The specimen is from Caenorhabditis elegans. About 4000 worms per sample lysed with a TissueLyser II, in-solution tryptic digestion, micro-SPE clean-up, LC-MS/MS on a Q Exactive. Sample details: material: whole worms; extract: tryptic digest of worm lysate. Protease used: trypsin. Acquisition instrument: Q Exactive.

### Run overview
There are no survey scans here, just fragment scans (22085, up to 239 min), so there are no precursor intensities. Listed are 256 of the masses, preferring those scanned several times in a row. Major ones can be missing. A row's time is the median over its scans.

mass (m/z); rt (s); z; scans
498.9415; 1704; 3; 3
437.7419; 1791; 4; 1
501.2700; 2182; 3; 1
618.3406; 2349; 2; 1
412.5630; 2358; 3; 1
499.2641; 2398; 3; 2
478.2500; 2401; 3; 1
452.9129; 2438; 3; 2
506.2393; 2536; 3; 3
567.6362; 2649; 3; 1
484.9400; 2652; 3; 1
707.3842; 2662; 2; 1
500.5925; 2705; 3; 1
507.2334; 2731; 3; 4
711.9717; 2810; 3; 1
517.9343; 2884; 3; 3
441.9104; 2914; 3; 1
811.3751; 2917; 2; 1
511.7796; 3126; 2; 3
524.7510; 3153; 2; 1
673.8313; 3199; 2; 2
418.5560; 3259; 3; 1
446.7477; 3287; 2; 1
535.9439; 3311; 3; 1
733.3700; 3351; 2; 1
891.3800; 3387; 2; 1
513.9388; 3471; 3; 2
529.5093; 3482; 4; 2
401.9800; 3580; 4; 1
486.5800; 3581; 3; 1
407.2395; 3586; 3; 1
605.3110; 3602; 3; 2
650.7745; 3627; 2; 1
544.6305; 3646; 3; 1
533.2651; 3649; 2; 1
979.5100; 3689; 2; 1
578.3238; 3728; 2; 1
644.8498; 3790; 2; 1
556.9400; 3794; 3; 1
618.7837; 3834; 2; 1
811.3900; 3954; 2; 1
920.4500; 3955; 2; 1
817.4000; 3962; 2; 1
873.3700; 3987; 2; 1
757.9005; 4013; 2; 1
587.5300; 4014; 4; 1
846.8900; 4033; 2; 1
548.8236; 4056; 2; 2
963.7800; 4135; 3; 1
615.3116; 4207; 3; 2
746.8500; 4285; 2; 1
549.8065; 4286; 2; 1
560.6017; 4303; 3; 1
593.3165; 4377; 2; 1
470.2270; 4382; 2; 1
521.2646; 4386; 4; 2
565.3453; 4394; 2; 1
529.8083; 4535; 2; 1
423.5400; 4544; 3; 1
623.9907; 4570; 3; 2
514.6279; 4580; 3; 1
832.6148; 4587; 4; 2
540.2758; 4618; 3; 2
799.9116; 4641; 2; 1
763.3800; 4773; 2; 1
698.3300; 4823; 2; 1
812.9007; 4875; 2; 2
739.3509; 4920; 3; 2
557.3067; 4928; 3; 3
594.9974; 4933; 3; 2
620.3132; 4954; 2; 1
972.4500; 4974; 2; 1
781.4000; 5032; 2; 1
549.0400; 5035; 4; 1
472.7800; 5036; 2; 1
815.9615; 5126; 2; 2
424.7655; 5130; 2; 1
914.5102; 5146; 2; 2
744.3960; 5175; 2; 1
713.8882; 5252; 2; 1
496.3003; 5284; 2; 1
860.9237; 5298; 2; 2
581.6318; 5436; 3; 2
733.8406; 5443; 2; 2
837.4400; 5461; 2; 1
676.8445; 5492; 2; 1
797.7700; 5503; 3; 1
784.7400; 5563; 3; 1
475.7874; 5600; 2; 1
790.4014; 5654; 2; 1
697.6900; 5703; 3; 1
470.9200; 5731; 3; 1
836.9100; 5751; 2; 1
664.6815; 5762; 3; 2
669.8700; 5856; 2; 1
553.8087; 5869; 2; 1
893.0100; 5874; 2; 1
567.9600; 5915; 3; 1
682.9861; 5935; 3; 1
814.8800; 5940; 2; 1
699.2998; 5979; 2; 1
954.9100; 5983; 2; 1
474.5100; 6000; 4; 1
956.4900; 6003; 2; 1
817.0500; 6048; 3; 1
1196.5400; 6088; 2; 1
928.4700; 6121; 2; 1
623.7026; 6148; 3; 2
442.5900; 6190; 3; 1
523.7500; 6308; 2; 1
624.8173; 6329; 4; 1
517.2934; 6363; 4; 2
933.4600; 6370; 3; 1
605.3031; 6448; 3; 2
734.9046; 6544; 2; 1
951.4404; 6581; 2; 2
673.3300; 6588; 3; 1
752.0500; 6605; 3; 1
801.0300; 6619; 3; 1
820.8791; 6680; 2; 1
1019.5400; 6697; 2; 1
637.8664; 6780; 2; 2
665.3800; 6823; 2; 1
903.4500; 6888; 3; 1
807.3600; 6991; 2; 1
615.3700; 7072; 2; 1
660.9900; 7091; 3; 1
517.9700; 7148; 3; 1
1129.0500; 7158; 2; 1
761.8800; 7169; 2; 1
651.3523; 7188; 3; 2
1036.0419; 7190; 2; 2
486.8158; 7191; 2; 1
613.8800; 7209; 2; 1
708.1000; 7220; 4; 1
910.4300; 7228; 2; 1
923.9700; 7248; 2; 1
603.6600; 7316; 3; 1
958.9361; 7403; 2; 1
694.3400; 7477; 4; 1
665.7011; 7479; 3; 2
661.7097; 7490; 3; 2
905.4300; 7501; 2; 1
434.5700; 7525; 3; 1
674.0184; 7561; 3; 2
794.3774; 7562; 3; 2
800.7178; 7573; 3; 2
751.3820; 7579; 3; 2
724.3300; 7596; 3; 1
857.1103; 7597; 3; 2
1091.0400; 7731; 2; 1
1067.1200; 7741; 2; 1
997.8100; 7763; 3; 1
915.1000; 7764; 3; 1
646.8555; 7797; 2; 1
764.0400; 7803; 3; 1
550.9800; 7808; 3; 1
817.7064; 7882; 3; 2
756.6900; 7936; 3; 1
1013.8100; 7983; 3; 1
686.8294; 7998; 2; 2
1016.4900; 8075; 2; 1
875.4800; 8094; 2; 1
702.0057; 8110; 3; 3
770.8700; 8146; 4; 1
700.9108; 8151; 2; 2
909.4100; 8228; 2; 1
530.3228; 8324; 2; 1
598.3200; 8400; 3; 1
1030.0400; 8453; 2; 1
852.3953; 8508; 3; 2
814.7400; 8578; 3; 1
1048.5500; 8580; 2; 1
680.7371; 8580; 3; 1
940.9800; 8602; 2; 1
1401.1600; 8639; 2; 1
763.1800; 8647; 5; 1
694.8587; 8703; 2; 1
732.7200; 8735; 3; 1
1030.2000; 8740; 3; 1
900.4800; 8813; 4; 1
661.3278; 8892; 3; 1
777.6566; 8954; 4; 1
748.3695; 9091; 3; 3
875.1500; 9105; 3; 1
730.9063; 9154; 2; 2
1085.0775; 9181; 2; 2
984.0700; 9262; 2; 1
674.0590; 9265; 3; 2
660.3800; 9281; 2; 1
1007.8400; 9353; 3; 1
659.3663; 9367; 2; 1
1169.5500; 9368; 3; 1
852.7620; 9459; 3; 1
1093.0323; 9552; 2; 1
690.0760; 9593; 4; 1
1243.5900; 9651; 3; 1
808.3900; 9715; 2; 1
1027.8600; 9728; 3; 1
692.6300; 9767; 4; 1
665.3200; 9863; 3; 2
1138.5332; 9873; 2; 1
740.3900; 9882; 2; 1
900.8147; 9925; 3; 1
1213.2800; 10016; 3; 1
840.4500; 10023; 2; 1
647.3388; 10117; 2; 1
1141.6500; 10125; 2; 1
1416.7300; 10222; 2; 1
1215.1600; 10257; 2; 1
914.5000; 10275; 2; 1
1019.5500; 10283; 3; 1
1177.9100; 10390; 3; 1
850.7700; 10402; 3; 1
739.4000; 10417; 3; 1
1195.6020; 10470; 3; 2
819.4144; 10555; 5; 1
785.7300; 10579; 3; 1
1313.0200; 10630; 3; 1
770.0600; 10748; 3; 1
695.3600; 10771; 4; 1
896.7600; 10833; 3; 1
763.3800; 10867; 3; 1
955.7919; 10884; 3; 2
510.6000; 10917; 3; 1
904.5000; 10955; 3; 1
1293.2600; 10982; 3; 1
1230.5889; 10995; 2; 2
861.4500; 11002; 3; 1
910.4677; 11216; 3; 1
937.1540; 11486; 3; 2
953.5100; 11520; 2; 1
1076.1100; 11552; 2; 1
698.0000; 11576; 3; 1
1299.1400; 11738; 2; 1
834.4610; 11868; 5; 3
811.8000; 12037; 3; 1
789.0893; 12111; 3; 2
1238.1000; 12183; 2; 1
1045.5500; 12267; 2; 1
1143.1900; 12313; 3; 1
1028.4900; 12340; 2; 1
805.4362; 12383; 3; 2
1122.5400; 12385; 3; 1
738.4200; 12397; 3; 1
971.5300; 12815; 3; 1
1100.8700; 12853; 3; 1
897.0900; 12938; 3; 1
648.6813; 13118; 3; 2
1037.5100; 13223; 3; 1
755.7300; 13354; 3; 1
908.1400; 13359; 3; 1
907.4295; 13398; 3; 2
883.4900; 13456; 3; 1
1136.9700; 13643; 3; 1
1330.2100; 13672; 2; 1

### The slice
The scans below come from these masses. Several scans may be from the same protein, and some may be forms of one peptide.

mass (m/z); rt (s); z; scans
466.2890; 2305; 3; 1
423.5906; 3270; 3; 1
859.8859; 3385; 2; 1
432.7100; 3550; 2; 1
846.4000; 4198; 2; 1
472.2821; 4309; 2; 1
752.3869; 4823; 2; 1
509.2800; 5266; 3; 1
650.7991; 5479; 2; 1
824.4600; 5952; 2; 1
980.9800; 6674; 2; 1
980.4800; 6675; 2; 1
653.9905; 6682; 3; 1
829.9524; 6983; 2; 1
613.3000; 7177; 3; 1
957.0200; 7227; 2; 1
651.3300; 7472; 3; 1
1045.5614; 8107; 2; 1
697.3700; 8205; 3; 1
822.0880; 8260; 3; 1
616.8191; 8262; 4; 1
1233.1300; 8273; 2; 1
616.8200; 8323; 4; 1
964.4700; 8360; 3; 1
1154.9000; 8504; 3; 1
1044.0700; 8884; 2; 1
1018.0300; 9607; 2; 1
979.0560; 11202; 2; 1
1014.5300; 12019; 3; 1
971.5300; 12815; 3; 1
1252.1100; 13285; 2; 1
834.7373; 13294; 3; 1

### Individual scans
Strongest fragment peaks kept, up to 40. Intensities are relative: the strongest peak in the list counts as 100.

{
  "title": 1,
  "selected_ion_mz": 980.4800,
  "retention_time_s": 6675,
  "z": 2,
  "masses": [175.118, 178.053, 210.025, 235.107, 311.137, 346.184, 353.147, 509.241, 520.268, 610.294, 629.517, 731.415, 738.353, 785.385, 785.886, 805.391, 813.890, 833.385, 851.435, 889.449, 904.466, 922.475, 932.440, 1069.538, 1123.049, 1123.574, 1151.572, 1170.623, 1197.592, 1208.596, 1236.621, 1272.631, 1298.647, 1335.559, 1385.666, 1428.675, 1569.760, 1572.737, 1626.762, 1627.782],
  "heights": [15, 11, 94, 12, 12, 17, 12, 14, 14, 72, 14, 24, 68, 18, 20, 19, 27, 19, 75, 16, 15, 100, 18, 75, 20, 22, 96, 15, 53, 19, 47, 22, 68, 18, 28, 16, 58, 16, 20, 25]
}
Ions assigned: {"175.12": "y1 +R", "346.18": "y3 +NG", "509.24": "y4 +Y", "610.29": "y5 +T", "738.35": "y6 +Q", "851.44": "y7 +L", "922.48": "y8 +A", "1069.54": "y9 +F", "1197.59": "y10 +Q", "1298.65": "y11 +T", "1385.67": "y12 +S", "1569.76": "y14 +PS", "785.39": "y14²⁺", "1626.76": "y15 +G", "813.89": "y15²⁺", "235.11": "b2 +FS", "904.47": "y8-H2O", "805.39": "y15-NH3²⁺", "785.89": "y14²⁺+i"}
Assignment: FSVGPSSTQFALQTYNGR
ID confidence: 99%
Next best: -
From: VWFA domain-containing protein (CELE_R193.2, Q9N5F6)

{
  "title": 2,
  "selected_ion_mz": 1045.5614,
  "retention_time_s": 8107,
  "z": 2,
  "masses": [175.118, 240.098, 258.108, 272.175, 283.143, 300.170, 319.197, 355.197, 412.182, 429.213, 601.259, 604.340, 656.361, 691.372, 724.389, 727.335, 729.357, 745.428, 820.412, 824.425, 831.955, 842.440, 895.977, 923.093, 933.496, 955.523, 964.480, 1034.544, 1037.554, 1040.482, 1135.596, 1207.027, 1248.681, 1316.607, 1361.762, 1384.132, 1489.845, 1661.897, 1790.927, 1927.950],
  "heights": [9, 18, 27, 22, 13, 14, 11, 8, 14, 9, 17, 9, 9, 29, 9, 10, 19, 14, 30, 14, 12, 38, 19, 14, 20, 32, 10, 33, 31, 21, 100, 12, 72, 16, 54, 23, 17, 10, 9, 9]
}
Ions assigned: {"175.12": "y1 +R", "604.34": "y6", "691.37": "y7 +S", "820.41": "y8 +E", "933.50": "y9 +L", "1034.54": "y10 +T", "1135.60": "y11 +T", "1248.68": "y12 +I", "1361.76": "y13 +L", "1489.85": "y14 +K", "745.43": "y14²⁺", "1661.90": "y16 +GD", "1790.93": "y17 +E", "895.98": "y17²⁺", "300.17": "b2 +WL", "429.21": "b3 +E", "601.26": "b5 +GD", "729.36": "b6 +K", "842.44": "b7 +L", "955.52": "b8 +I", "824.43": "b7-H2O", "272.18": "a2"}
Assignment: WLEGDKLITTLESGSVVSR
ID confidence: 99%
Next best: -
From: Fatty acid-binding protein homolog 6 (lbp-6, O01812)

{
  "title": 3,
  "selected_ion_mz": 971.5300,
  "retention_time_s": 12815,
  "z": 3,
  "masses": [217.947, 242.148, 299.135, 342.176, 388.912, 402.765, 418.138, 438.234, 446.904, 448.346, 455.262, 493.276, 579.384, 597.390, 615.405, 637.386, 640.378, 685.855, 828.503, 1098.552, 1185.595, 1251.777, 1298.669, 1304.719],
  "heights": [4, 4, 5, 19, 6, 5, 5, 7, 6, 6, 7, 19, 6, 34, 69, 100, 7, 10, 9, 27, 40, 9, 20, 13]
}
Ions assigned: {"493.28": "y4", "1098.55": "y10", "1185.60": "y11 +S", "1298.67": "y12 +L", "342.18": "b3 +QNV", "455.26": "b4 +L", "828.50": "b7 +FLI", "438.23": "b4-NH3"}
Assignment: QNVLFLIDQSQTLLLSGYNSAIQFAK isolated at M+1
ID confidence: 85%
Next best: something else [15%]
From: VWFA domain-containing protein (CELE_R193.2, Q9N5F6)

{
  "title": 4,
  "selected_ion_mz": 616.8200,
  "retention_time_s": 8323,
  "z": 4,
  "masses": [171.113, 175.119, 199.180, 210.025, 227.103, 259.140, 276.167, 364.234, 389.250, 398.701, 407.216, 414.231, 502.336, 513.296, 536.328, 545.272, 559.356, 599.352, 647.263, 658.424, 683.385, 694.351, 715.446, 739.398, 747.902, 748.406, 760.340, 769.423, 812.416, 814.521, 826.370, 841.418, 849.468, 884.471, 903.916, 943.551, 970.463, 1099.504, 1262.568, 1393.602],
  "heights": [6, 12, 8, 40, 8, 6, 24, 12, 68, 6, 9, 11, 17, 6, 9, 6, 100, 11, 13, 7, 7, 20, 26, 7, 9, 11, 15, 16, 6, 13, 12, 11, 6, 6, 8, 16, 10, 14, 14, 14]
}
Ions assigned: {"175.12": "y1 +R", "276.17": "y2 +T", "389.25": "y3 +I", "502.34": "y4 +L", "559.36": "y5 +G", "658.42": "y6 +V", "715.45": "y7 +G", "814.52": "y8 +V", "943.55": "y9 +E", "536.33": "y10²⁺ +K", "683.39": "y12²⁺ +YM", "747.90": "y13²⁺ +E", "812.42": "y14²⁺ +E", "364.23": "b3 +LIH", "694.35": "b6 +SEN", "841.42": "b7 +F", "970.46": "b8 +E", "1099.50": "b9 +E", "1262.57": "b10 +Y", "1393.60": "b11 +M", "903.92": "b15²⁺", "259.14": "y2-NH3", "199.18": "a2", "171.11": "GL internal", "414.23": "KEVG internal", "748.41": "y13²⁺+i"}
Assignment: LIHSENFEEYMKEVGVGLITR
ID confidence: 99%
Next best: -
From: Fatty acid-binding protein homolog 6 (lbp-6, O01812)

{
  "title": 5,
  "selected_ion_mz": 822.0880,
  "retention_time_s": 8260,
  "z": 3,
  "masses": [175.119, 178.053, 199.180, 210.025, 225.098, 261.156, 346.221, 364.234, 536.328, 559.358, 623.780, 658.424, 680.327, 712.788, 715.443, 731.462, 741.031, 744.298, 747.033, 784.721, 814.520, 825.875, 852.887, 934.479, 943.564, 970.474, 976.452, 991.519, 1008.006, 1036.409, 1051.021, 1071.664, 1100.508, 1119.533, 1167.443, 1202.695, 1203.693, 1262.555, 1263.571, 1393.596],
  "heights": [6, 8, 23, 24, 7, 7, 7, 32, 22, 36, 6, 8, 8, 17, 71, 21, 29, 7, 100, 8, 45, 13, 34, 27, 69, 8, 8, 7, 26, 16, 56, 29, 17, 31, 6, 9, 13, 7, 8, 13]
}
Same neutral mass as scan 4, at another charge. The peaks in common include that scan's b11, y1, y5, y6, y7, y8, y9 and y10²⁺.
Ions assigned: {"175.12": "y1 +R", "559.36": "y5", "658.42": "y6 +V", "715.44": "y7 +G", "814.52": "y8 +V", "943.56": "y9 +E", "1071.66": "y10 +K", "536.33": "y10²⁺", "1202.70": "y11 +M", "1051.02": "y18²⁺", "1119.53": "y19²⁺ +H", "364.23": "b3 +LIH", "970.47": "b8", "1262.56": "b10 +EY", "1393.60": "b11 +M", "825.88": "b13²⁺ +KE", "934.48": "y16-NH3²⁺", "346.22": "b3-H2O", "199.18": "a2", "225.10": "HS internal"}
Assignment: LIHSENFEEYMKEVGVGLITR
ID confidence: 99%
Next best: -
From: Fatty acid-binding protein homolog 6 (lbp-6, O01812)

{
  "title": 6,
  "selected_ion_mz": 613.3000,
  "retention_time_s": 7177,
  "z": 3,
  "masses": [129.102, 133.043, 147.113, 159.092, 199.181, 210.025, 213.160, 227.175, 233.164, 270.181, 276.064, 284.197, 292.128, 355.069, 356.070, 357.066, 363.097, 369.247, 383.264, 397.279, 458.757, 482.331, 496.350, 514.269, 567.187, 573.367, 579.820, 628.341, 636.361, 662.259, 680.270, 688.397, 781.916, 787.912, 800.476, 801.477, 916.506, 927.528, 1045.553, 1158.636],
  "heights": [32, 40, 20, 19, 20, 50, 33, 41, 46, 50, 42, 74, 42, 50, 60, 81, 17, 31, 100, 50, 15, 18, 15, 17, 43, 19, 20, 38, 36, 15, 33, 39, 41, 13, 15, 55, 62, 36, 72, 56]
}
Ions assigned: {"147.11": "y1 +K", "573.37": "y5", "688.40": "y6 +D", "801.48": "y7 +L", "916.51": "y8 +D", "458.76": "y8²⁺", "1045.55": "y9 +E", "1158.64": "y10 +L", "579.82": "y10²⁺", "636.36": "y11²⁺ +I", "781.92": "y14²⁺ +SGF", "276.06": "b2 +C[Carbamidomethyl]D", "363.10": "b3 +S", "567.19": "b5 +GF", "680.27": "b6 +I", "129.10": "y1-H2O", "514.27": "y9-H2O²⁺", "662.26": "b6-H2O", "133.04": "a1", "199.18": "IL-CO internal", "227.18": "IL internal", "292.13": "SGF internal"}
Assignment: C[Carbamidomethyl]DSGFILEDLDNKLAK
ID confidence: 90%
Next best: -
From: D-2-hydroxyglutarate dehydrogenase, mitochondrial (dhgd-1, G5EE46)

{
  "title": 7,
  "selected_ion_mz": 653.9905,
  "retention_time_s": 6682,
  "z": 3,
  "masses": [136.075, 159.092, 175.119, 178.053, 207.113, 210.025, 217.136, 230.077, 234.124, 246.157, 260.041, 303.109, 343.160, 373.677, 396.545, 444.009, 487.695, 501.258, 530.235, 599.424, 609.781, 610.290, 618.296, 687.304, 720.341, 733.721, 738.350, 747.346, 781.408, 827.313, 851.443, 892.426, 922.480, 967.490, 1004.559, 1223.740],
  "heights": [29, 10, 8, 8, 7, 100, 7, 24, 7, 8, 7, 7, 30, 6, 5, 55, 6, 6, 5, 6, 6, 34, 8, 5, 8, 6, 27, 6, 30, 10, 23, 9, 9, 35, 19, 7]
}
Same neutral mass as scan 1, at another charge and at about the same time. The peaks in common include scan 1's y1, y5, y6, y7 and y8.
Ions assigned: {"175.12": "y1 +R", "610.29": "y5", "738.35": "y6 +Q", "851.44": "y7 +L", "922.48": "y8 +A", "720.34": "y6-H2O", "207.11": "a2", "136.08": "Y immonium"}
Assignment: FSVGPSSTQFALQTYNGR
ID confidence: 90%
Next best: -
From: VWFA domain-containing protein (CELE_R193.2, Q9N5F6)

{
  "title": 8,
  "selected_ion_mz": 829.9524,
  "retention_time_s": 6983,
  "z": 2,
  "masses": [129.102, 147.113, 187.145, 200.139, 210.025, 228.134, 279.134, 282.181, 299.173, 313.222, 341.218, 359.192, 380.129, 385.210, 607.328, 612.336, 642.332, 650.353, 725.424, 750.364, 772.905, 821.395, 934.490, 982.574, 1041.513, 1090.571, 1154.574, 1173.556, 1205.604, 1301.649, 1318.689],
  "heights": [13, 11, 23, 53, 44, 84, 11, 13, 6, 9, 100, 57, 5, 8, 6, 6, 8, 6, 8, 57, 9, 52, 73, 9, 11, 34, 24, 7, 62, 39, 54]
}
Ions assigned: {"147.11": "y1 +K", "750.36": "y8", "821.40": "y9 +A", "934.49": "y10 +L", "1090.57": "y12 +GV", "1205.60": "y13 +D", "1318.69": "y14 +I", "228.13": "b2 +NL", "341.22": "b3 +I", "725.42": "b7", "129.10": "y1-H2O", "1301.65": "y14-NH3", "200.14": "a2", "313.22": "a3", "385.21": "IDGV internal"}
Assignment: NLIIDGVLAGSSAEATK
ID confidence: 99%
Next best: -
From: D-2-hydroxyglutarate dehydrogenase, mitochondrial (dhgd-1, G5EE46)

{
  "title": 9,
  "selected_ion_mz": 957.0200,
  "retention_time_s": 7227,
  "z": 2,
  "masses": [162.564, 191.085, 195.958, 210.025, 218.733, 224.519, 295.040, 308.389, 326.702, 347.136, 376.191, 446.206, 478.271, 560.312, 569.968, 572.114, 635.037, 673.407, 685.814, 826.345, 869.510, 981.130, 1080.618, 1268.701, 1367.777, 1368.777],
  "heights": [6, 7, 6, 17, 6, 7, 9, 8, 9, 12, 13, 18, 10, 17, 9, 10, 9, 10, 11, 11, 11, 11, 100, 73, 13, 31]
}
Ions assigned: {"376.19": "y3 +SNR", "560.31": "y5 +AL", "673.41": "y6 +L", "869.51": "y8 +PV", "1080.62": "y10 +PN", "1268.70": "y12 +ST", "1367.78": "y13 +V", "347.14": "SMQ internal", "446.21": "VSMQ internal", "1368.78": "y13+i"}
Assignment: VVSMQVSTPNPVLALSNR isolated at M+1
ID confidence: 90%
Next best: -
From: VWFA domain-containing protein (CELE_R193.2, Q9N5F6)

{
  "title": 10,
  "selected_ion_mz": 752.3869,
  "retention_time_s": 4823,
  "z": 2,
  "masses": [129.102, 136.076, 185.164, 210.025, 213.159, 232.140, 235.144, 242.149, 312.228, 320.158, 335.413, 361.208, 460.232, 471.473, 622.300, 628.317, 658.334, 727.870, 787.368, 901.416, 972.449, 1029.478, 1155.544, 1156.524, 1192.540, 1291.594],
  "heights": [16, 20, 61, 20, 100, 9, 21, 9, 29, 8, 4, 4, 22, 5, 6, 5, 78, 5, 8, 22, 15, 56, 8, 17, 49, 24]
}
Ions assigned: {"232.14": "y2 +GR", "460.23": "y4 +PM", "658.33": "y6 +PT", "787.37": "y7 +E", "901.42": "y8 +N", "972.45": "y9 +A", "1029.48": "y10 +G", "1192.54": "y11 +Y", "213.16": "b2 +LV", "312.23": "b3 +V", "185.16": "a2", "320.16": "VYG internal", "136.08": "Y immonium"}
Assignment: LVVYGANEPTPMGR
ID confidence: 99%
Next best: -
From: VWFA domain-containing protein (CELE_R193.2, Q9N5F6)

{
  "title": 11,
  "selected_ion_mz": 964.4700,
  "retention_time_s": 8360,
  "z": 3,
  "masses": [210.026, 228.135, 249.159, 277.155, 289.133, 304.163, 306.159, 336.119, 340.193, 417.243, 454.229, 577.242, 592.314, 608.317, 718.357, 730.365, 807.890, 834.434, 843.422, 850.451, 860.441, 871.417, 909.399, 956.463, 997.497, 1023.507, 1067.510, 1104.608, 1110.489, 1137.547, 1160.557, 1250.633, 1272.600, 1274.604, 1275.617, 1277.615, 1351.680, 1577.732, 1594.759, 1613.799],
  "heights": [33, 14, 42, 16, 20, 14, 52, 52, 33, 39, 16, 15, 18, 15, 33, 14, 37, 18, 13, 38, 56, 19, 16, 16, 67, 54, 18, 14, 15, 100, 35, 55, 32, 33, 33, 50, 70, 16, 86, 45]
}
Ions assigned: {"592.31": "y5", "834.43": "y7 +EL", "997.50": "y8 +Y", "1160.56": "y9 +Y", "1274.60": "y10 +N", "1613.80": "y13 +PLE", "336.12": "b3 +DGY", "1277.62": "b11", "454.23": "PLEN internal", "1275.62": "y10+i"}
Assignment: DGYVYKHDVSLPLENYYELTNVMK isolated at M+1
ID confidence: 85%
Next best: something else [15%]
From: D-2-hydroxyglutarate dehydrogenase, mitochondrial (dhgd-1, G5EE46)

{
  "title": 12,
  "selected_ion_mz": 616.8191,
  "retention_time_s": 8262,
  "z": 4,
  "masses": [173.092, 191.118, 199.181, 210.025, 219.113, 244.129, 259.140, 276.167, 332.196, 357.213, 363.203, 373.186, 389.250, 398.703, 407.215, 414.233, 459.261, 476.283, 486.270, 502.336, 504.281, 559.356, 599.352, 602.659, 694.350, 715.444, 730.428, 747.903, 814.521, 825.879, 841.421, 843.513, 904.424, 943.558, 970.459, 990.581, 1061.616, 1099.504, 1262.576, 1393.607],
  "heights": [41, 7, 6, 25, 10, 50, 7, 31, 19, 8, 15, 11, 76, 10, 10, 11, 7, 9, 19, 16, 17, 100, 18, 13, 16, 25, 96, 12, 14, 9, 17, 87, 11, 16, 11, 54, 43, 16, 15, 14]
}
Same precursor as scan 4. Shared peaks include scan 4's y2, y3, y4, y5, y7, y8, y9 and y13²⁺.
Ions assigned: {"276.17": "y2 +TR", "389.25": "y3 +I", "502.34": "y4 +L", "559.36": "y5 +G", "715.44": "y7 +GV", "814.52": "y8 +V", "943.56": "y9 +E", "747.90": "y13²⁺", "694.35": "b6", "841.42": "b7 +F", "970.46": "b8 +E", "1099.50": "b9 +E", "1262.58": "b10 +Y", "1393.61": "b11 +M", "825.88": "b13²⁺ +KE", "259.14": "y2-NH3", "199.18": "a2", "357.21": "KEV internal", "414.23": "KEVG internal"}
Assignment: LIHSENFEEYMKEVGVGLITR
ID confidence: 99%
Next best: -
From: Fatty acid-binding protein homolog 6 (lbp-6, O01812)
Looks chimeric with: TAAFLLPIMTR, charge 2, m/z 617.35; its peaks: b2 173.09, b3 244.13, b5 504.28, y6 730.43, y7 843.51, y8 990.58, y9 1061.62

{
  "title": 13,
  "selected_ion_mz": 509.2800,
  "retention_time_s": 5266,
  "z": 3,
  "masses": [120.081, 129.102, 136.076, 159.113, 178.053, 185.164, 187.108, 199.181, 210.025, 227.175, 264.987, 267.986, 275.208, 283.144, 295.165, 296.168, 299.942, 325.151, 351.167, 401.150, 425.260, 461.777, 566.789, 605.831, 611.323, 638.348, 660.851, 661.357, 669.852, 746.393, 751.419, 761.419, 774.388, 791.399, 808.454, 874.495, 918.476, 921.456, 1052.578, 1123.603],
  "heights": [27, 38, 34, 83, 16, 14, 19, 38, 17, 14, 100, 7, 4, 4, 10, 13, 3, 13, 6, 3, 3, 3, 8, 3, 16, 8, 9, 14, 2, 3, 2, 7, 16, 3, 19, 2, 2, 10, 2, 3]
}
Ions assigned: {"275.21": "y2 +KK", "638.35": "y5 +ESF", "808.45": "y7 +GI", "1052.58": "y9 +ML", "1123.60": "y10 +A", "605.83": "y11²⁺ +S", "669.85": "y12²⁺ +Q", "187.11": "b2 +SV", "774.39": "b8", "129.10": "y1-H2O", "660.85": "y12-H2O²⁺", "661.36": "y12-NH3²⁺", "159.11": "a2", "120.08": "F immonium"}
Assignment: SVQSAMLGIESFKK isolated at M+1
ID confidence: 99%
Next best: -
From: D-2-hydroxyglutarate dehydrogenase, mitochondrial (dhgd-1, G5EE46)

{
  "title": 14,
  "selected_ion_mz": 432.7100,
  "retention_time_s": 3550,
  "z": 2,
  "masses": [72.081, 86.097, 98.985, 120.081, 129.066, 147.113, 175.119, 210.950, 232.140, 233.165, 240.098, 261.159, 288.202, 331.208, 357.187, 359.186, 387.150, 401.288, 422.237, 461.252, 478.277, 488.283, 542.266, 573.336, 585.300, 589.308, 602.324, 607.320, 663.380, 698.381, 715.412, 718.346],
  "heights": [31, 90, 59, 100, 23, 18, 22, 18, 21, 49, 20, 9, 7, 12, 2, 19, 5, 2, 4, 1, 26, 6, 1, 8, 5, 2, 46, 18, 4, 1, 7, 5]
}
Ions assigned: {"175.12": "y1 +R", "232.14": "y2 +G", "331.21": "y3 +V", "478.28": "y4 +F", "607.32": "y5 +E", "387.15": "b3 +[Acetyl]-SQE", "461.25": "y4-NH3", "589.31": "y5-H2O", "718.35": "y6-NH3", "359.19": "y6-H2O²⁺", "240.10": "b2-H2O", "72.08": "V immonium", "120.08": "F immonium"}
Assignment: [Acetyl]-SQEFVGR
ID confidence: 90%
Next best: -
From: Fatty acid-binding protein homolog 6 (lbp-6, O01812)

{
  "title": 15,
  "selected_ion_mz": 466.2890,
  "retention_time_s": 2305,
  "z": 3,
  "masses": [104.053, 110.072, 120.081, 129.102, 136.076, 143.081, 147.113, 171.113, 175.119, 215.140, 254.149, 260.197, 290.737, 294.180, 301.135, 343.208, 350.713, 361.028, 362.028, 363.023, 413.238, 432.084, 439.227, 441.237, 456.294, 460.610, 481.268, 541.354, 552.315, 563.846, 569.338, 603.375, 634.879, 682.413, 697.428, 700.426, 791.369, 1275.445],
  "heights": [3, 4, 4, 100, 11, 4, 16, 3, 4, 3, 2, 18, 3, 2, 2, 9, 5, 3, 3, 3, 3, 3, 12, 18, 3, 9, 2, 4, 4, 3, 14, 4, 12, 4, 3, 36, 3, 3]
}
Ions assigned: {"147.11": "y1 +K", "260.20": "y2 +I", "603.38": "y5 +TLE", "700.43": "y6 +P", "350.71": "y6²⁺", "563.85": "y10²⁺", "634.88": "y12²⁺ +AA", "569.34": "b6", "697.43": "b7 +K", "129.10": "y1-H2O", "682.41": "y6-H2O", "254.15": "b3-NH3", "439.23": "b5-NH3", "552.32": "b6-NH3", "460.61": "precursor-NH3³⁺", "143.08": "AA internal", "215.14": "TL internal", "441.24": "PTLE internal"}
Assignment: KAAANLKPTLEIK
ID confidence: 99%
Next best: -
From: Fatty acid-binding protein homolog 6 (lbp-6, O01812)

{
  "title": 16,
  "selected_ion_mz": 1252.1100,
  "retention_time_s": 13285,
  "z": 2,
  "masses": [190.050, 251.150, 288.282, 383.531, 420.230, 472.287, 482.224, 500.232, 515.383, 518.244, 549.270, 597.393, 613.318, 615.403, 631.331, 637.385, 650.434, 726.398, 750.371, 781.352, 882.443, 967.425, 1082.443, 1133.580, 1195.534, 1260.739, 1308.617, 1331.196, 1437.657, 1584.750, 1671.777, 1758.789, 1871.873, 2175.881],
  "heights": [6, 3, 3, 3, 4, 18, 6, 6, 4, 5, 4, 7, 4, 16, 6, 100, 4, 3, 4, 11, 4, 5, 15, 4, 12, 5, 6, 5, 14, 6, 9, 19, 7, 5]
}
Ions assigned: {"420.23": "y3 +C[Carbamidomethyl]LK", "549.27": "y4 +E", "781.35": "y6 +TM", "967.43": "y8 +DA", "1082.44": "y9 +D", "1195.53": "y10 +L", "1308.62": "y11 +L", "1437.66": "y12 +E", "1671.78": "y14 +SF", "1758.79": "y15 +S", "1871.87": "y16 +L", "518.24": "b5", "631.33": "b6 +I", "500.23": "b5-H2O", "613.32": "b6-H2O", "726.40": "b7-H2O"}
Assignment: SSLTEILSSFELLDDATMEC[Carbamidomethyl]LK isolated at M+1
ID confidence: 99%
Next best: -
From: D-2-hydroxyglutarate dehydrogenase, mitochondrial (dhgd-1, G5EE46)

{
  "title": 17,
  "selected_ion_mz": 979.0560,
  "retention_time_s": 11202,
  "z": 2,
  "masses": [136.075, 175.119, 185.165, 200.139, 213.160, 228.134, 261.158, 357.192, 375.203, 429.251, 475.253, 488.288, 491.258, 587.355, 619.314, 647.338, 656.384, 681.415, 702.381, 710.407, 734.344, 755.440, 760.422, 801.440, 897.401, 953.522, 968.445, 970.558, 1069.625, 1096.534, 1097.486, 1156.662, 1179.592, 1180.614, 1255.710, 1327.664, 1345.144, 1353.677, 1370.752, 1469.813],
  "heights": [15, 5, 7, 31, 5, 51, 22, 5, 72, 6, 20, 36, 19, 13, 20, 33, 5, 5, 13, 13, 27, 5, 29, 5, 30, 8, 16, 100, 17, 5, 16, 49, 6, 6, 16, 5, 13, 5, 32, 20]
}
Ions assigned: {"261.16": "y2 +NK", "647.34": "y6", "760.42": "y7 +I", "970.56": "y9 +PI", "1069.63": "y10 +V", "1156.66": "y11 +S", "1255.71": "y12 +V", "1370.75": "y13 +D", "1469.81": "y14 +V", "228.13": "b2 +NI", "375.20": "b3 +F", "488.29": "b4 +L", "587.36": "b5 +V", "702.38": "b6 +D", "801.44": "b7 +V", "953.52": "y9-NH3", "357.19": "b3-H2O", "200.14": "a2", "185.17": "LV-CO internal", "213.16": "LV internal", "475.25": "FLVD internal"}
Assignment: NIFLVDVSVPIIGTLDNK
ID confidence: 99%
Next best: -
From: VWFA domain-containing protein (CELE_R193.2, Q9N5F6)

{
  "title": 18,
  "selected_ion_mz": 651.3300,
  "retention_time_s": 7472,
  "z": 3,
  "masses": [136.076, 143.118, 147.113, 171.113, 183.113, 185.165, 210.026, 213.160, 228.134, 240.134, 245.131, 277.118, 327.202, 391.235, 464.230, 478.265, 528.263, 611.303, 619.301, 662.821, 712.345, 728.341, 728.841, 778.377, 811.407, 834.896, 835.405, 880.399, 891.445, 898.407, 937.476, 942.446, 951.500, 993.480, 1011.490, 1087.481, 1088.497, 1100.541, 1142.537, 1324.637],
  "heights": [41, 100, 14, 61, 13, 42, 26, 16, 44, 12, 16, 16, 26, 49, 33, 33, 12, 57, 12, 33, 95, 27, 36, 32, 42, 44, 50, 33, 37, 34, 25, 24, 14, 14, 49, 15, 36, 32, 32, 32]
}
Ions assigned: {"147.11": "y1 +K", "391.24": "y3 +PF", "478.27": "y4 +S", "937.48": "y8", "1100.54": "y9 +Y", "619.30": "y10²⁺ +H", "1324.64": "y11 +S", "662.82": "y11²⁺", "728.34": "y12²⁺ +M", "834.90": "y14²⁺ +NV", "891.45": "y15²⁺ +L", "171.11": "b2 +AV", "835.41": "b8-NH3", "143.12": "a2", "185.17": "VL-CO internal", "213.16": "VL internal", "228.13": "LN internal", "245.13": "MI internal", "327.20": "VLN internal", "136.08": "Y immonium", "728.84": "y12²⁺+i"}
Assignment: AVLNVMSHYQSMISPFK
ID confidence: 99%
Next best: -
From: VWFA domain-containing protein (CELE_R193.2, Q9N5F6)

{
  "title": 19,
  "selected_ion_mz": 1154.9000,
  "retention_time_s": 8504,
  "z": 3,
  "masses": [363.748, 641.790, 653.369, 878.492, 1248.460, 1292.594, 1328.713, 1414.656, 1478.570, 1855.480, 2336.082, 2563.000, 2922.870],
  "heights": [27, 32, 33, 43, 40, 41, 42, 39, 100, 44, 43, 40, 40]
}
Ions assigned: {"1248.46": "y11", "1478.57": "y13 +ET", "1328.71": "b13", "878.49": "b17-NH3²⁺"}
Assignment: TNLGLHPVLNAPTPFSILVETSGSNEDHDMEK
ID confidence: 60%
Next best: something else [40%]
From: D-2-hydroxyglutarate dehydrogenase, mitochondrial (dhgd-1, G5EE46), if the peptide is right

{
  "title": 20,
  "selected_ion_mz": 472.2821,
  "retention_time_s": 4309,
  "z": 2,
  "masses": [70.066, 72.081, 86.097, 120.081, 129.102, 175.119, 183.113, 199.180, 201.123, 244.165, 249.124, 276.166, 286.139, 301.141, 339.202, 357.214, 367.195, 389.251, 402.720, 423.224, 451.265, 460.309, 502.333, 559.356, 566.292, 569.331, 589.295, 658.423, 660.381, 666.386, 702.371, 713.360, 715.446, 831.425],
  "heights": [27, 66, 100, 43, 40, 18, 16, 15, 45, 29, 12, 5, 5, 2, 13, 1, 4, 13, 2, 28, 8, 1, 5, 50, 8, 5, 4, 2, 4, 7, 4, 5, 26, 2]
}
Compared with scan 5, the neutral mass is about 1520.69 Da lighter. Shared peaks include scan 5's y1, y5, y6 and y7.
Ions assigned: {"175.12": "y1 +R", "276.17": "y2 +T", "389.25": "y3 +I", "502.33": "y4 +L", "559.36": "y5 +G", "658.42": "y6 +V", "715.45": "y7 +G", "286.14": "b3 +EVG", "367.20": "b4-H2O", "201.12": "a2", "72.08": "V immonium", "86.10": "L/I immonium"}
Assignment: EVGVGLITR
ID confidence: 99%
Next best: -
From: Fatty acid-binding protein homolog 6 (lbp-6, O01812)

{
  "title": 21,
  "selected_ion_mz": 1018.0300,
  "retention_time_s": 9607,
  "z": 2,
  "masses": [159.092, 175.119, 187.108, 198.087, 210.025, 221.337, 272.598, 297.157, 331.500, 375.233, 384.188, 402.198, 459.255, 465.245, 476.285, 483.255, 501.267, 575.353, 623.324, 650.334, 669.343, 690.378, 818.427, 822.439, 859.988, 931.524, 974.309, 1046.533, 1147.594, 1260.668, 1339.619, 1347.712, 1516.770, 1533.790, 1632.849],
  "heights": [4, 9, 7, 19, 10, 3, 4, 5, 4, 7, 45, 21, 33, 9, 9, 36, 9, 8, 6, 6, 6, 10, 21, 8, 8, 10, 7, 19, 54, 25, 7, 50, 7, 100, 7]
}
Ions assigned: {"175.12": "y1 +R", "375.23": "y3 +SL", "476.29": "y4 +T", "575.35": "y5 +V", "690.38": "y6 +D", "818.43": "y7 +Q", "931.52": "y8 +L", "1046.53": "y9 +D", "1147.59": "y10 +T", "1260.67": "y11 +L", "1347.71": "y12 +S", "1533.79": "y13 +W", "1632.85": "y14 +V", "187.11": "b2 +SV", "402.20": "b4 +NT", "501.27": "b5 +V", "459.26": "y4-NH3", "1516.77": "y13-NH3", "384.19": "b4-H2O", "483.26": "b5-H2O", "669.34": "b6-H2O", "159.09": "W immonium"}
Assignment: SVNTVWSLTDLQDVTSLR isolated at M+1
ID confidence: 99%
Next best: -
From: VWFA domain-containing protein (CELE_R193.2, Q9N5F6)

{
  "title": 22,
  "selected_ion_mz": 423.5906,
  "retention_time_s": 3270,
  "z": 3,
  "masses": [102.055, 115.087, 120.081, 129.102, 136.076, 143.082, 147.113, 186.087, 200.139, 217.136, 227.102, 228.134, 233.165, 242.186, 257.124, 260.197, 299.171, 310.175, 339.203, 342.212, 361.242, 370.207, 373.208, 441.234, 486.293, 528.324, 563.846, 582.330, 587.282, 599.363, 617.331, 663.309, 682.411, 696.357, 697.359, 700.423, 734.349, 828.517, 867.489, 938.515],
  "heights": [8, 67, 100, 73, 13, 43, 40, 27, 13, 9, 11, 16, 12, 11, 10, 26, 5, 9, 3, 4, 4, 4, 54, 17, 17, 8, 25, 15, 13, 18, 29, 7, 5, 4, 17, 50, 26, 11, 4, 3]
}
Compared with scan 15, the neutral mass is about 128.10 Da lighter. Shared peaks include that scan's y1, y2, y6 and y10²⁺.
Ions assigned: {"147.11": "y1 +K", "260.20": "y2 +I", "700.42": "y6", "828.52": "y7 +K", "528.32": "y9²⁺ +NL", "563.85": "y10²⁺ +A", "599.36": "y11²⁺ +A", "143.08": "b2 +AA", "129.10": "y1-H2O", "242.19": "y2-H2O", "682.41": "y6-H2O", "115.09": "a2", "257.12": "AAN internal", "299.17": "ANL internal", "370.21": "AANL internal", "441.23": "PTLE internal", "102.06": "E immonium"}
Assignment: AAANLKPTLEIK
ID confidence: 99%
Next best: -
From: Fatty acid-binding protein homolog 6 (lbp-6, O01812)

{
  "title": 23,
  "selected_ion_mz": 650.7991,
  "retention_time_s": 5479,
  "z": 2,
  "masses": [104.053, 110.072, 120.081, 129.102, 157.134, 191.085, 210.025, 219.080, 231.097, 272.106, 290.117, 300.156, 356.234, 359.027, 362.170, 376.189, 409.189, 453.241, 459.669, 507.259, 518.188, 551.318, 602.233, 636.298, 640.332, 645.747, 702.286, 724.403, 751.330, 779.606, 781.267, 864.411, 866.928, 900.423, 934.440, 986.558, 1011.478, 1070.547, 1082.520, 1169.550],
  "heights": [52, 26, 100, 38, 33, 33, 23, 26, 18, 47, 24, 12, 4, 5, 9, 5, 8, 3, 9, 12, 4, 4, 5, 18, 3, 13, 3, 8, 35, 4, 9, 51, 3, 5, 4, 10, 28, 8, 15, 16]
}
Ions assigned: {"507.26": "y4", "636.30": "y5 +E", "751.33": "y6 +D", "864.41": "y7 +L", "1011.48": "y8 +F", "1082.52": "y9 +A", "1169.55": "y10 +S", "219.08": "b2 +MS", "290.12": "b3 +A", "129.10": "y1-H2O", "272.11": "b3-H2O", "191.09": "a2", "376.19": "FLD internal", "518.19": "LDEC[Carbamidomethyl] internal", "104.05": "M immonium", "120.08": "F immonium"}
Assignment: MSAFLDEC[Carbamidomethyl]LSK
ID confidence: 99%
Next best: -
From: D-2-hydroxyglutarate dehydrogenase, mitochondrial (dhgd-1, G5EE46)

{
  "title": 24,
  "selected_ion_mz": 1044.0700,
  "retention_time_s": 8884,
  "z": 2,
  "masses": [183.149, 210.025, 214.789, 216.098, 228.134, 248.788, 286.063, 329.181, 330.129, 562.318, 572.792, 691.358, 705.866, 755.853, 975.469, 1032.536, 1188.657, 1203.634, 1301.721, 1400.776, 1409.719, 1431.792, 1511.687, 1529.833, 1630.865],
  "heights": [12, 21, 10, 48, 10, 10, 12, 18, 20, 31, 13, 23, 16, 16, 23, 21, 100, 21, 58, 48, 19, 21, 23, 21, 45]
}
Ions assigned: {"562.32": "y5", "691.36": "y6 +E", "1032.54": "y9 +DLI", "1188.66": "y11 +GV", "1301.72": "y12 +I", "1400.78": "y13 +V", "1529.83": "y14 +E", "1630.87": "y15 +T", "216.10": "b2 +SQ", "329.18": "b3 +L", "228.13": "VQ internal"}
Assignment: SQLQTEVIGVDLIETVQSK
ID confidence: 99%
Next best: -
From: VWFA domain-containing protein (CELE_R193.2, Q9N5F6)

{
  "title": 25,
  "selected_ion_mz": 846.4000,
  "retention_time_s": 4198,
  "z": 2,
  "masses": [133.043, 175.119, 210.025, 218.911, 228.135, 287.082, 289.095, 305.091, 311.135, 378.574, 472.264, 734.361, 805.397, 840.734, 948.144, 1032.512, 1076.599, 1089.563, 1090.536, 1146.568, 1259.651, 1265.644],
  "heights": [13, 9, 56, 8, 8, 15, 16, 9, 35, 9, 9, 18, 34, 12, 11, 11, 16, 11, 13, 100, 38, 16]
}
Ions assigned: {"175.12": "y1 +R", "734.36": "y7", "805.40": "y8 +A", "1146.57": "y12", "1259.65": "y13 +I", "305.09": "b3 +GSC[Carbamidomethyl]", "287.08": "b3-H2O", "228.14": "NI internal", "289.10": "C[Carbamidomethyl]Q internal", "133.04": "C(cam) immonium"}
Assignment: GSC[Carbamidomethyl]QIGGNIATC[Carbamidomethyl]AGGIR
ID confidence: 99%
Next best: -
From: D-2-hydroxyglutarate dehydrogenase, mitochondrial (dhgd-1, G5EE46)

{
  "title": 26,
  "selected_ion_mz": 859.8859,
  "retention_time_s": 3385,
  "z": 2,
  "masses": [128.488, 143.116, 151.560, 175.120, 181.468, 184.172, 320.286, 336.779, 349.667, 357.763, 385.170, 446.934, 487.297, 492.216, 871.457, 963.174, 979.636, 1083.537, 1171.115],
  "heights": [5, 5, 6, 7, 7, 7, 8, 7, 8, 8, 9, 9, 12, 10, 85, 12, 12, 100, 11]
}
Ions assigned: {"175.12": "y1 +R", "487.30": "y5", "871.46": "y9", "1083.54": "y11 +PD", "385.17": "DPTA internal"}
Assignment: LSNC[Carbamidomethyl]C[Carbamidomethyl]PDPTADAAAVR isolated at M+1
ID confidence: 85%
Next best: LSN[Deamidated]C[Carbamidomethyl]C[Carbamidomethyl]PDPTADAAAVR [5%]
A deamidated peptide is hard to tell from a heavier isotope of the unmodified one.
From: VWFA domain-containing protein (CELE_R193.2, Q9N5F6)

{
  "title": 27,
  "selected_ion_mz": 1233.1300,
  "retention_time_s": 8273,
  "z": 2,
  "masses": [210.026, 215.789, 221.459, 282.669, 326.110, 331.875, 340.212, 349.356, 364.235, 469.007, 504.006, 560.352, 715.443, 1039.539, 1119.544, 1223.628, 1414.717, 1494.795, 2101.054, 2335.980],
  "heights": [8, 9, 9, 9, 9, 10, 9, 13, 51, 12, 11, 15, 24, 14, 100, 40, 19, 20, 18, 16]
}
Ions assigned: {"715.44": "y7", "1494.80": "y13", "1119.54": "y19²⁺", "364.24": "b3 +LIH", "1223.63": "precursor-H2O²⁺"}
Assignment: LIHSENFEEYMKEVGVGLITR isolated at M+1
ID confidence: 60%
Next best: something else [40%]
From: Fatty acid-binding protein homolog 6 (lbp-6, O01812), if the peptide is right

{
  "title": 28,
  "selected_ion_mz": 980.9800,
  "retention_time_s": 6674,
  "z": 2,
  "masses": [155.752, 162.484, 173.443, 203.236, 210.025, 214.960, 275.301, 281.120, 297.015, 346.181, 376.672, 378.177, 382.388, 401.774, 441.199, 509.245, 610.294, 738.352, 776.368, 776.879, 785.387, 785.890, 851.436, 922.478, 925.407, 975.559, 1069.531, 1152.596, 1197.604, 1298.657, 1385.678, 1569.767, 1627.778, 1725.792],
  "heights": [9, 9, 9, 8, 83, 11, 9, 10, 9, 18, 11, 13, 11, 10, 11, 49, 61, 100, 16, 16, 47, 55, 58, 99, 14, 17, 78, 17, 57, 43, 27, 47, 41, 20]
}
Ions assigned: {"346.18": "y3 +NGR", "509.25": "y4 +Y", "610.29": "y5 +T", "738.35": "y6 +Q", "851.44": "y7 +L", "922.48": "y8 +A", "1069.53": "y9 +F", "1197.60": "y10 +Q", "1298.66": "y11 +T", "1385.68": "y12 +S", "1569.77": "y14 +PS", "785.39": "y14²⁺", "776.88": "y14-NH3²⁺", "785.89": "y14²⁺+i"}
Assignment: FSVGPSSTQFALQTYNGR isolated at M+1
ID confidence: 99%
Next best: -
From: VWFA domain-containing protein (CELE_R193.2, Q9N5F6)

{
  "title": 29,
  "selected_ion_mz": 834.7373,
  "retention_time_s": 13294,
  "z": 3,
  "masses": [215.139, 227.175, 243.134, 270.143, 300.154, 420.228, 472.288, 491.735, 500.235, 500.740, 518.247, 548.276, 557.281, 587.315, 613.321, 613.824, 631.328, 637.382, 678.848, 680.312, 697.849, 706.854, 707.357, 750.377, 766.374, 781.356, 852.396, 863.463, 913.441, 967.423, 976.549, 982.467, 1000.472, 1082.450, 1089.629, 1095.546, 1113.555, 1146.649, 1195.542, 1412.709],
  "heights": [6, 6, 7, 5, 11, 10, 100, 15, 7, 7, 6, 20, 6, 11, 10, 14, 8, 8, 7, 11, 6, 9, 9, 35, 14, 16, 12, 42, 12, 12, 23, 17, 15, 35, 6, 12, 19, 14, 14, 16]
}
Ions assigned: {"420.23": "y3 +C[Carbamidomethyl]LK", "680.31": "y5 +ME", "781.36": "y6 +T", "852.40": "y7 +A", "967.42": "y8 +D", "1082.45": "y9 +D", "1195.54": "y10 +L", "518.25": "b5", "631.33": "b6 +I", "270.14": "b3-H2O", "500.24": "b5-H2O", "613.32": "b6-H2O"}
Assignment: SSLTEILSSFELLDDATMEC[Carbamidomethyl]LK
ID confidence: 90%
Next best: -
From: D-2-hydroxyglutarate dehydrogenase, mitochondrial (dhgd-1, G5EE46)

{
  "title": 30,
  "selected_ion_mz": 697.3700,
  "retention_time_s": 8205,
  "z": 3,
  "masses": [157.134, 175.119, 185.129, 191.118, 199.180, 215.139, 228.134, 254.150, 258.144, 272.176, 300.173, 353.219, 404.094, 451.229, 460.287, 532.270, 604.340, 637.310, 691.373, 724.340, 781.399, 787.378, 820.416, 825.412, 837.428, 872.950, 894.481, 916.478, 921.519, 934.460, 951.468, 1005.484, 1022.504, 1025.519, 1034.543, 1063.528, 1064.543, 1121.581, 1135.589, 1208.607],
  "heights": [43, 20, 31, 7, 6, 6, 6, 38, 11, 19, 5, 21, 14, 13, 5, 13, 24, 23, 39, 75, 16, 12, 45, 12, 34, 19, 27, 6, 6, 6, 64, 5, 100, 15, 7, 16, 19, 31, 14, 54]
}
The same neutral mass as scan 2, in a different charge state, but 2 min later. Recurring here: scan 2's b2, y1, y6, y7, y8, y10 and y11.
Ions assigned: {"175.12": "y1 +R", "460.29": "y4 +VVS", "604.34": "y6 +GS", "691.37": "y7 +S", "820.42": "y8 +E", "1034.54": "y10 +TL", "1135.59": "y11 +T", "300.17": "b2 +WL", "916.48": "y9-NH3", "825.41": "b7-NH3", "272.18": "a2"}
Assignment: WLEGDKLITTLESGSVVSR
ID confidence: 90%
Next best: -
From: Fatty acid-binding protein homolog 6 (lbp-6, O01812)
Looks chimeric with: YRVQYAIMPFDIDEISK, charge 3, m/z 696.69; its peaks: b6 781.40, b7 894.48, b8 1025.52, y9 1063.53

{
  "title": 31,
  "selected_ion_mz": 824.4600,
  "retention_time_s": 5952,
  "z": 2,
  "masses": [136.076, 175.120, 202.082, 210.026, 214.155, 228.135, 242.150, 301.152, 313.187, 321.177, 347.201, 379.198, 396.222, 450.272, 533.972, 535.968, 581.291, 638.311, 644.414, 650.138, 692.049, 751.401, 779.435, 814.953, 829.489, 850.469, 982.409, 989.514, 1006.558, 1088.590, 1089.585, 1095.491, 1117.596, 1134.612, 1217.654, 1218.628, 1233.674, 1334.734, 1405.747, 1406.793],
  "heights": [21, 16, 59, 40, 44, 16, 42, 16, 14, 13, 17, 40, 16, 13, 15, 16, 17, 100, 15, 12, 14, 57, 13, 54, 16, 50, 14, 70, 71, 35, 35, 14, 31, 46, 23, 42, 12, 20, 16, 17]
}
Ions assigned: {"321.18": "y3 +SSK", "581.29": "y5 +PY", "638.31": "y6 +G", "751.40": "y7 +I", "850.47": "y8 +V", "1006.56": "y10 +GV", "1134.61": "y11 +Q", "1233.67": "y12 +V", "1334.73": "y13 +T", "1405.75": "y14 +A", "242.15": "b2 +QL", "313.19": "b3 +A", "989.51": "y10-NH3", "1117.60": "y11-NH3", "396.22": "b4-H2O", "779.44": "b8-H2O", "214.16": "a2", "814.95": "precursor-H2O²⁺", "228.14": "VQ internal", "136.08": "Y immonium"}
Assignment: QLATVQGVVIGPYSSK isolated at M+1
ID confidence: 99%
Next best: -
From: VWFA domain-containing protein (CELE_R193.2, Q9N5F6)

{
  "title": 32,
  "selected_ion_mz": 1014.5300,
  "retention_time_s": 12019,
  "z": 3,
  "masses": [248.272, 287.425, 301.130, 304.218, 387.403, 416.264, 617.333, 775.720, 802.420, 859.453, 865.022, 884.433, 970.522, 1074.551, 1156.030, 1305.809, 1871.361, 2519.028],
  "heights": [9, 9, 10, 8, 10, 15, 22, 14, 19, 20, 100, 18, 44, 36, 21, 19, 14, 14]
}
Ions assigned: {"416.26": "y3 +LQR", "617.33": "y5 +SN", "859.45": "y7 +EL", "1074.55": "y9 +SQ", "802.42": "b7"}
Assignment: ALNENFLVLFTLGSSSSSVSQELSNLQR isolated at M+1
ID confidence: 60%
Next best: something else [40%]
From: VWFA domain-containing protein (CELE_R193.2, Q9N5F6), if the peptide is right

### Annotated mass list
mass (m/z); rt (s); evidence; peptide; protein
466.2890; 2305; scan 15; KAAANLKPTLEIK; lbp-6
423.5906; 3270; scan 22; AAANLKPTLEIK; lbp-6
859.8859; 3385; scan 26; LSNC[Carbamidomethyl]C[Carbamidomethyl]PDPTADAAAVR isolated at M+1; VWFA domain-containing protein (Q9N5F6)
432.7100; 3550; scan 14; [Acetyl]-SQEFVGR; lbp-6
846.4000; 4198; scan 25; GSC[Carbamidomethyl]QIGGNIATC[Carbamidomethyl]AGGIR; dhgd-1
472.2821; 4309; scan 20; EVGVGLITR; lbp-6
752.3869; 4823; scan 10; LVVYGANEPTPMGR; VWFA domain-containing protein (Q9N5F6)
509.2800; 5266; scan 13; SVQSAMLGIESFKK isolated at M+1; dhgd-1
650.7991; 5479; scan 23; MSAFLDEC[Carbamidomethyl]LSK; dhgd-1
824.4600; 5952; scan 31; QLATVQGVVIGPYSSK isolated at M+1; VWFA domain-containing protein (Q9N5F6)
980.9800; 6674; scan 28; FSVGPSSTQFALQTYNGR isolated at M+1; VWFA domain-containing protein (Q9N5F6)
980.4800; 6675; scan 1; FSVGPSSTQFALQTYNGR; VWFA domain-containing protein (Q9N5F6)
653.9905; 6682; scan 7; FSVGPSSTQFALQTYNGR; VWFA domain-containing protein (Q9N5F6)
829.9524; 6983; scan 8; NLIIDGVLAGSSAEATK; dhgd-1
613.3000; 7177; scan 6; C[Carbamidomethyl]DSGFILEDLDNKLAK; dhgd-1
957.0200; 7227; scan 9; VVSMQVSTPNPVLALSNR isolated at M+1; VWFA domain-containing protein (Q9N5F6)
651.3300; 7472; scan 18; AVLNVMSHYQSMISPFK; VWFA domain-containing protein (Q9N5F6)
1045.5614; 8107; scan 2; WLEGDKLITTLESGSVVSR; lbp-6
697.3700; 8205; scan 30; WLEGDKLITTLESGSVVSR; lbp-6
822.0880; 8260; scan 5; LIHSENFEEYMKEVGVGLITR; lbp-6
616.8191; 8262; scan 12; LIHSENFEEYMKEVGVGLITR; lbp-6
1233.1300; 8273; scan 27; LIHSENFEEYMKEVGVGLITR isolated at M+1 (uncertain); lbp-6, if the peptide is right
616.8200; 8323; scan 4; LIHSENFEEYMKEVGVGLITR; lbp-6
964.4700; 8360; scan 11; DGYVYKHDVSLPLENYYELTNVMK isolated at M+1; dhgd-1
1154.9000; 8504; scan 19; TNLGLHPVLNAPTPFSILVETSGSNEDHDMEK (uncertain); dhgd-1, if the peptide is right
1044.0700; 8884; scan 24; SQLQTEVIGVDLIETVQSK; VWFA domain-containing protein (Q9N5F6)
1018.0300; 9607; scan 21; SVNTVWSLTDLQDVTSLR isolated at M+1; VWFA domain-containing protein (Q9N5F6)
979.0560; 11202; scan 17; NIFLVDVSVPIIGTLDNK; VWFA domain-containing protein (Q9N5F6)
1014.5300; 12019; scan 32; ALNENFLVLFTLGSSSSSVSQELSNLQR isolated at M+1 (uncertain); VWFA domain-containing protein (Q9N5F6), if the peptide is right
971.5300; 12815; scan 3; QNVLFLIDQSQTLLLSGYNSAIQFAK isolated at M+1; VWFA domain-containing protein (Q9N5F6)
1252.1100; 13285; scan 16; SSLTEILSSFELLDDATMEC[Carbamidomethyl]LK isolated at M+1; dhgd-1
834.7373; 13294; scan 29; SSLTEILSSFELLDDATMEC[Carbamidomethyl]LK; dhgd-1

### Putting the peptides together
- Scans 1, 3, 7, 9, 10, 17, 18, 21, 24, 26, 28 and 31: 10 peptides of VWFA domain-containing protein (CELE_R193.2, Q9N5F6). These scans cover residues 215-232, 262-275, 450-475, 579-597, 672-688, 773-804, 1459-1476, 1526-1543 and 1749-1766 of its 1897 residues. Scan 32 may belong here too.
- Scans 2, 4, 5, 12, 14, 15, 20, 22 and 30: 6 peptides of Fatty acid-binding protein homolog 6 (lbp-6, O01812). These scans cover residues 2-8, 11-44 and 111-129 of its 135 residues. Scan 27 may belong here too.
- Scans 6, 8, 11, 13, 16, 23, 25 and 29: 7 peptides of D-2-hydroxyglutarate dehydrogenase, mitochondrial (dhgd-1, G5EE46). These scans cover residues 135-150, 163-179, 247-260, 270-291, 324-351 and 366-389 of its 487 residues. Scan 19 may belong here too.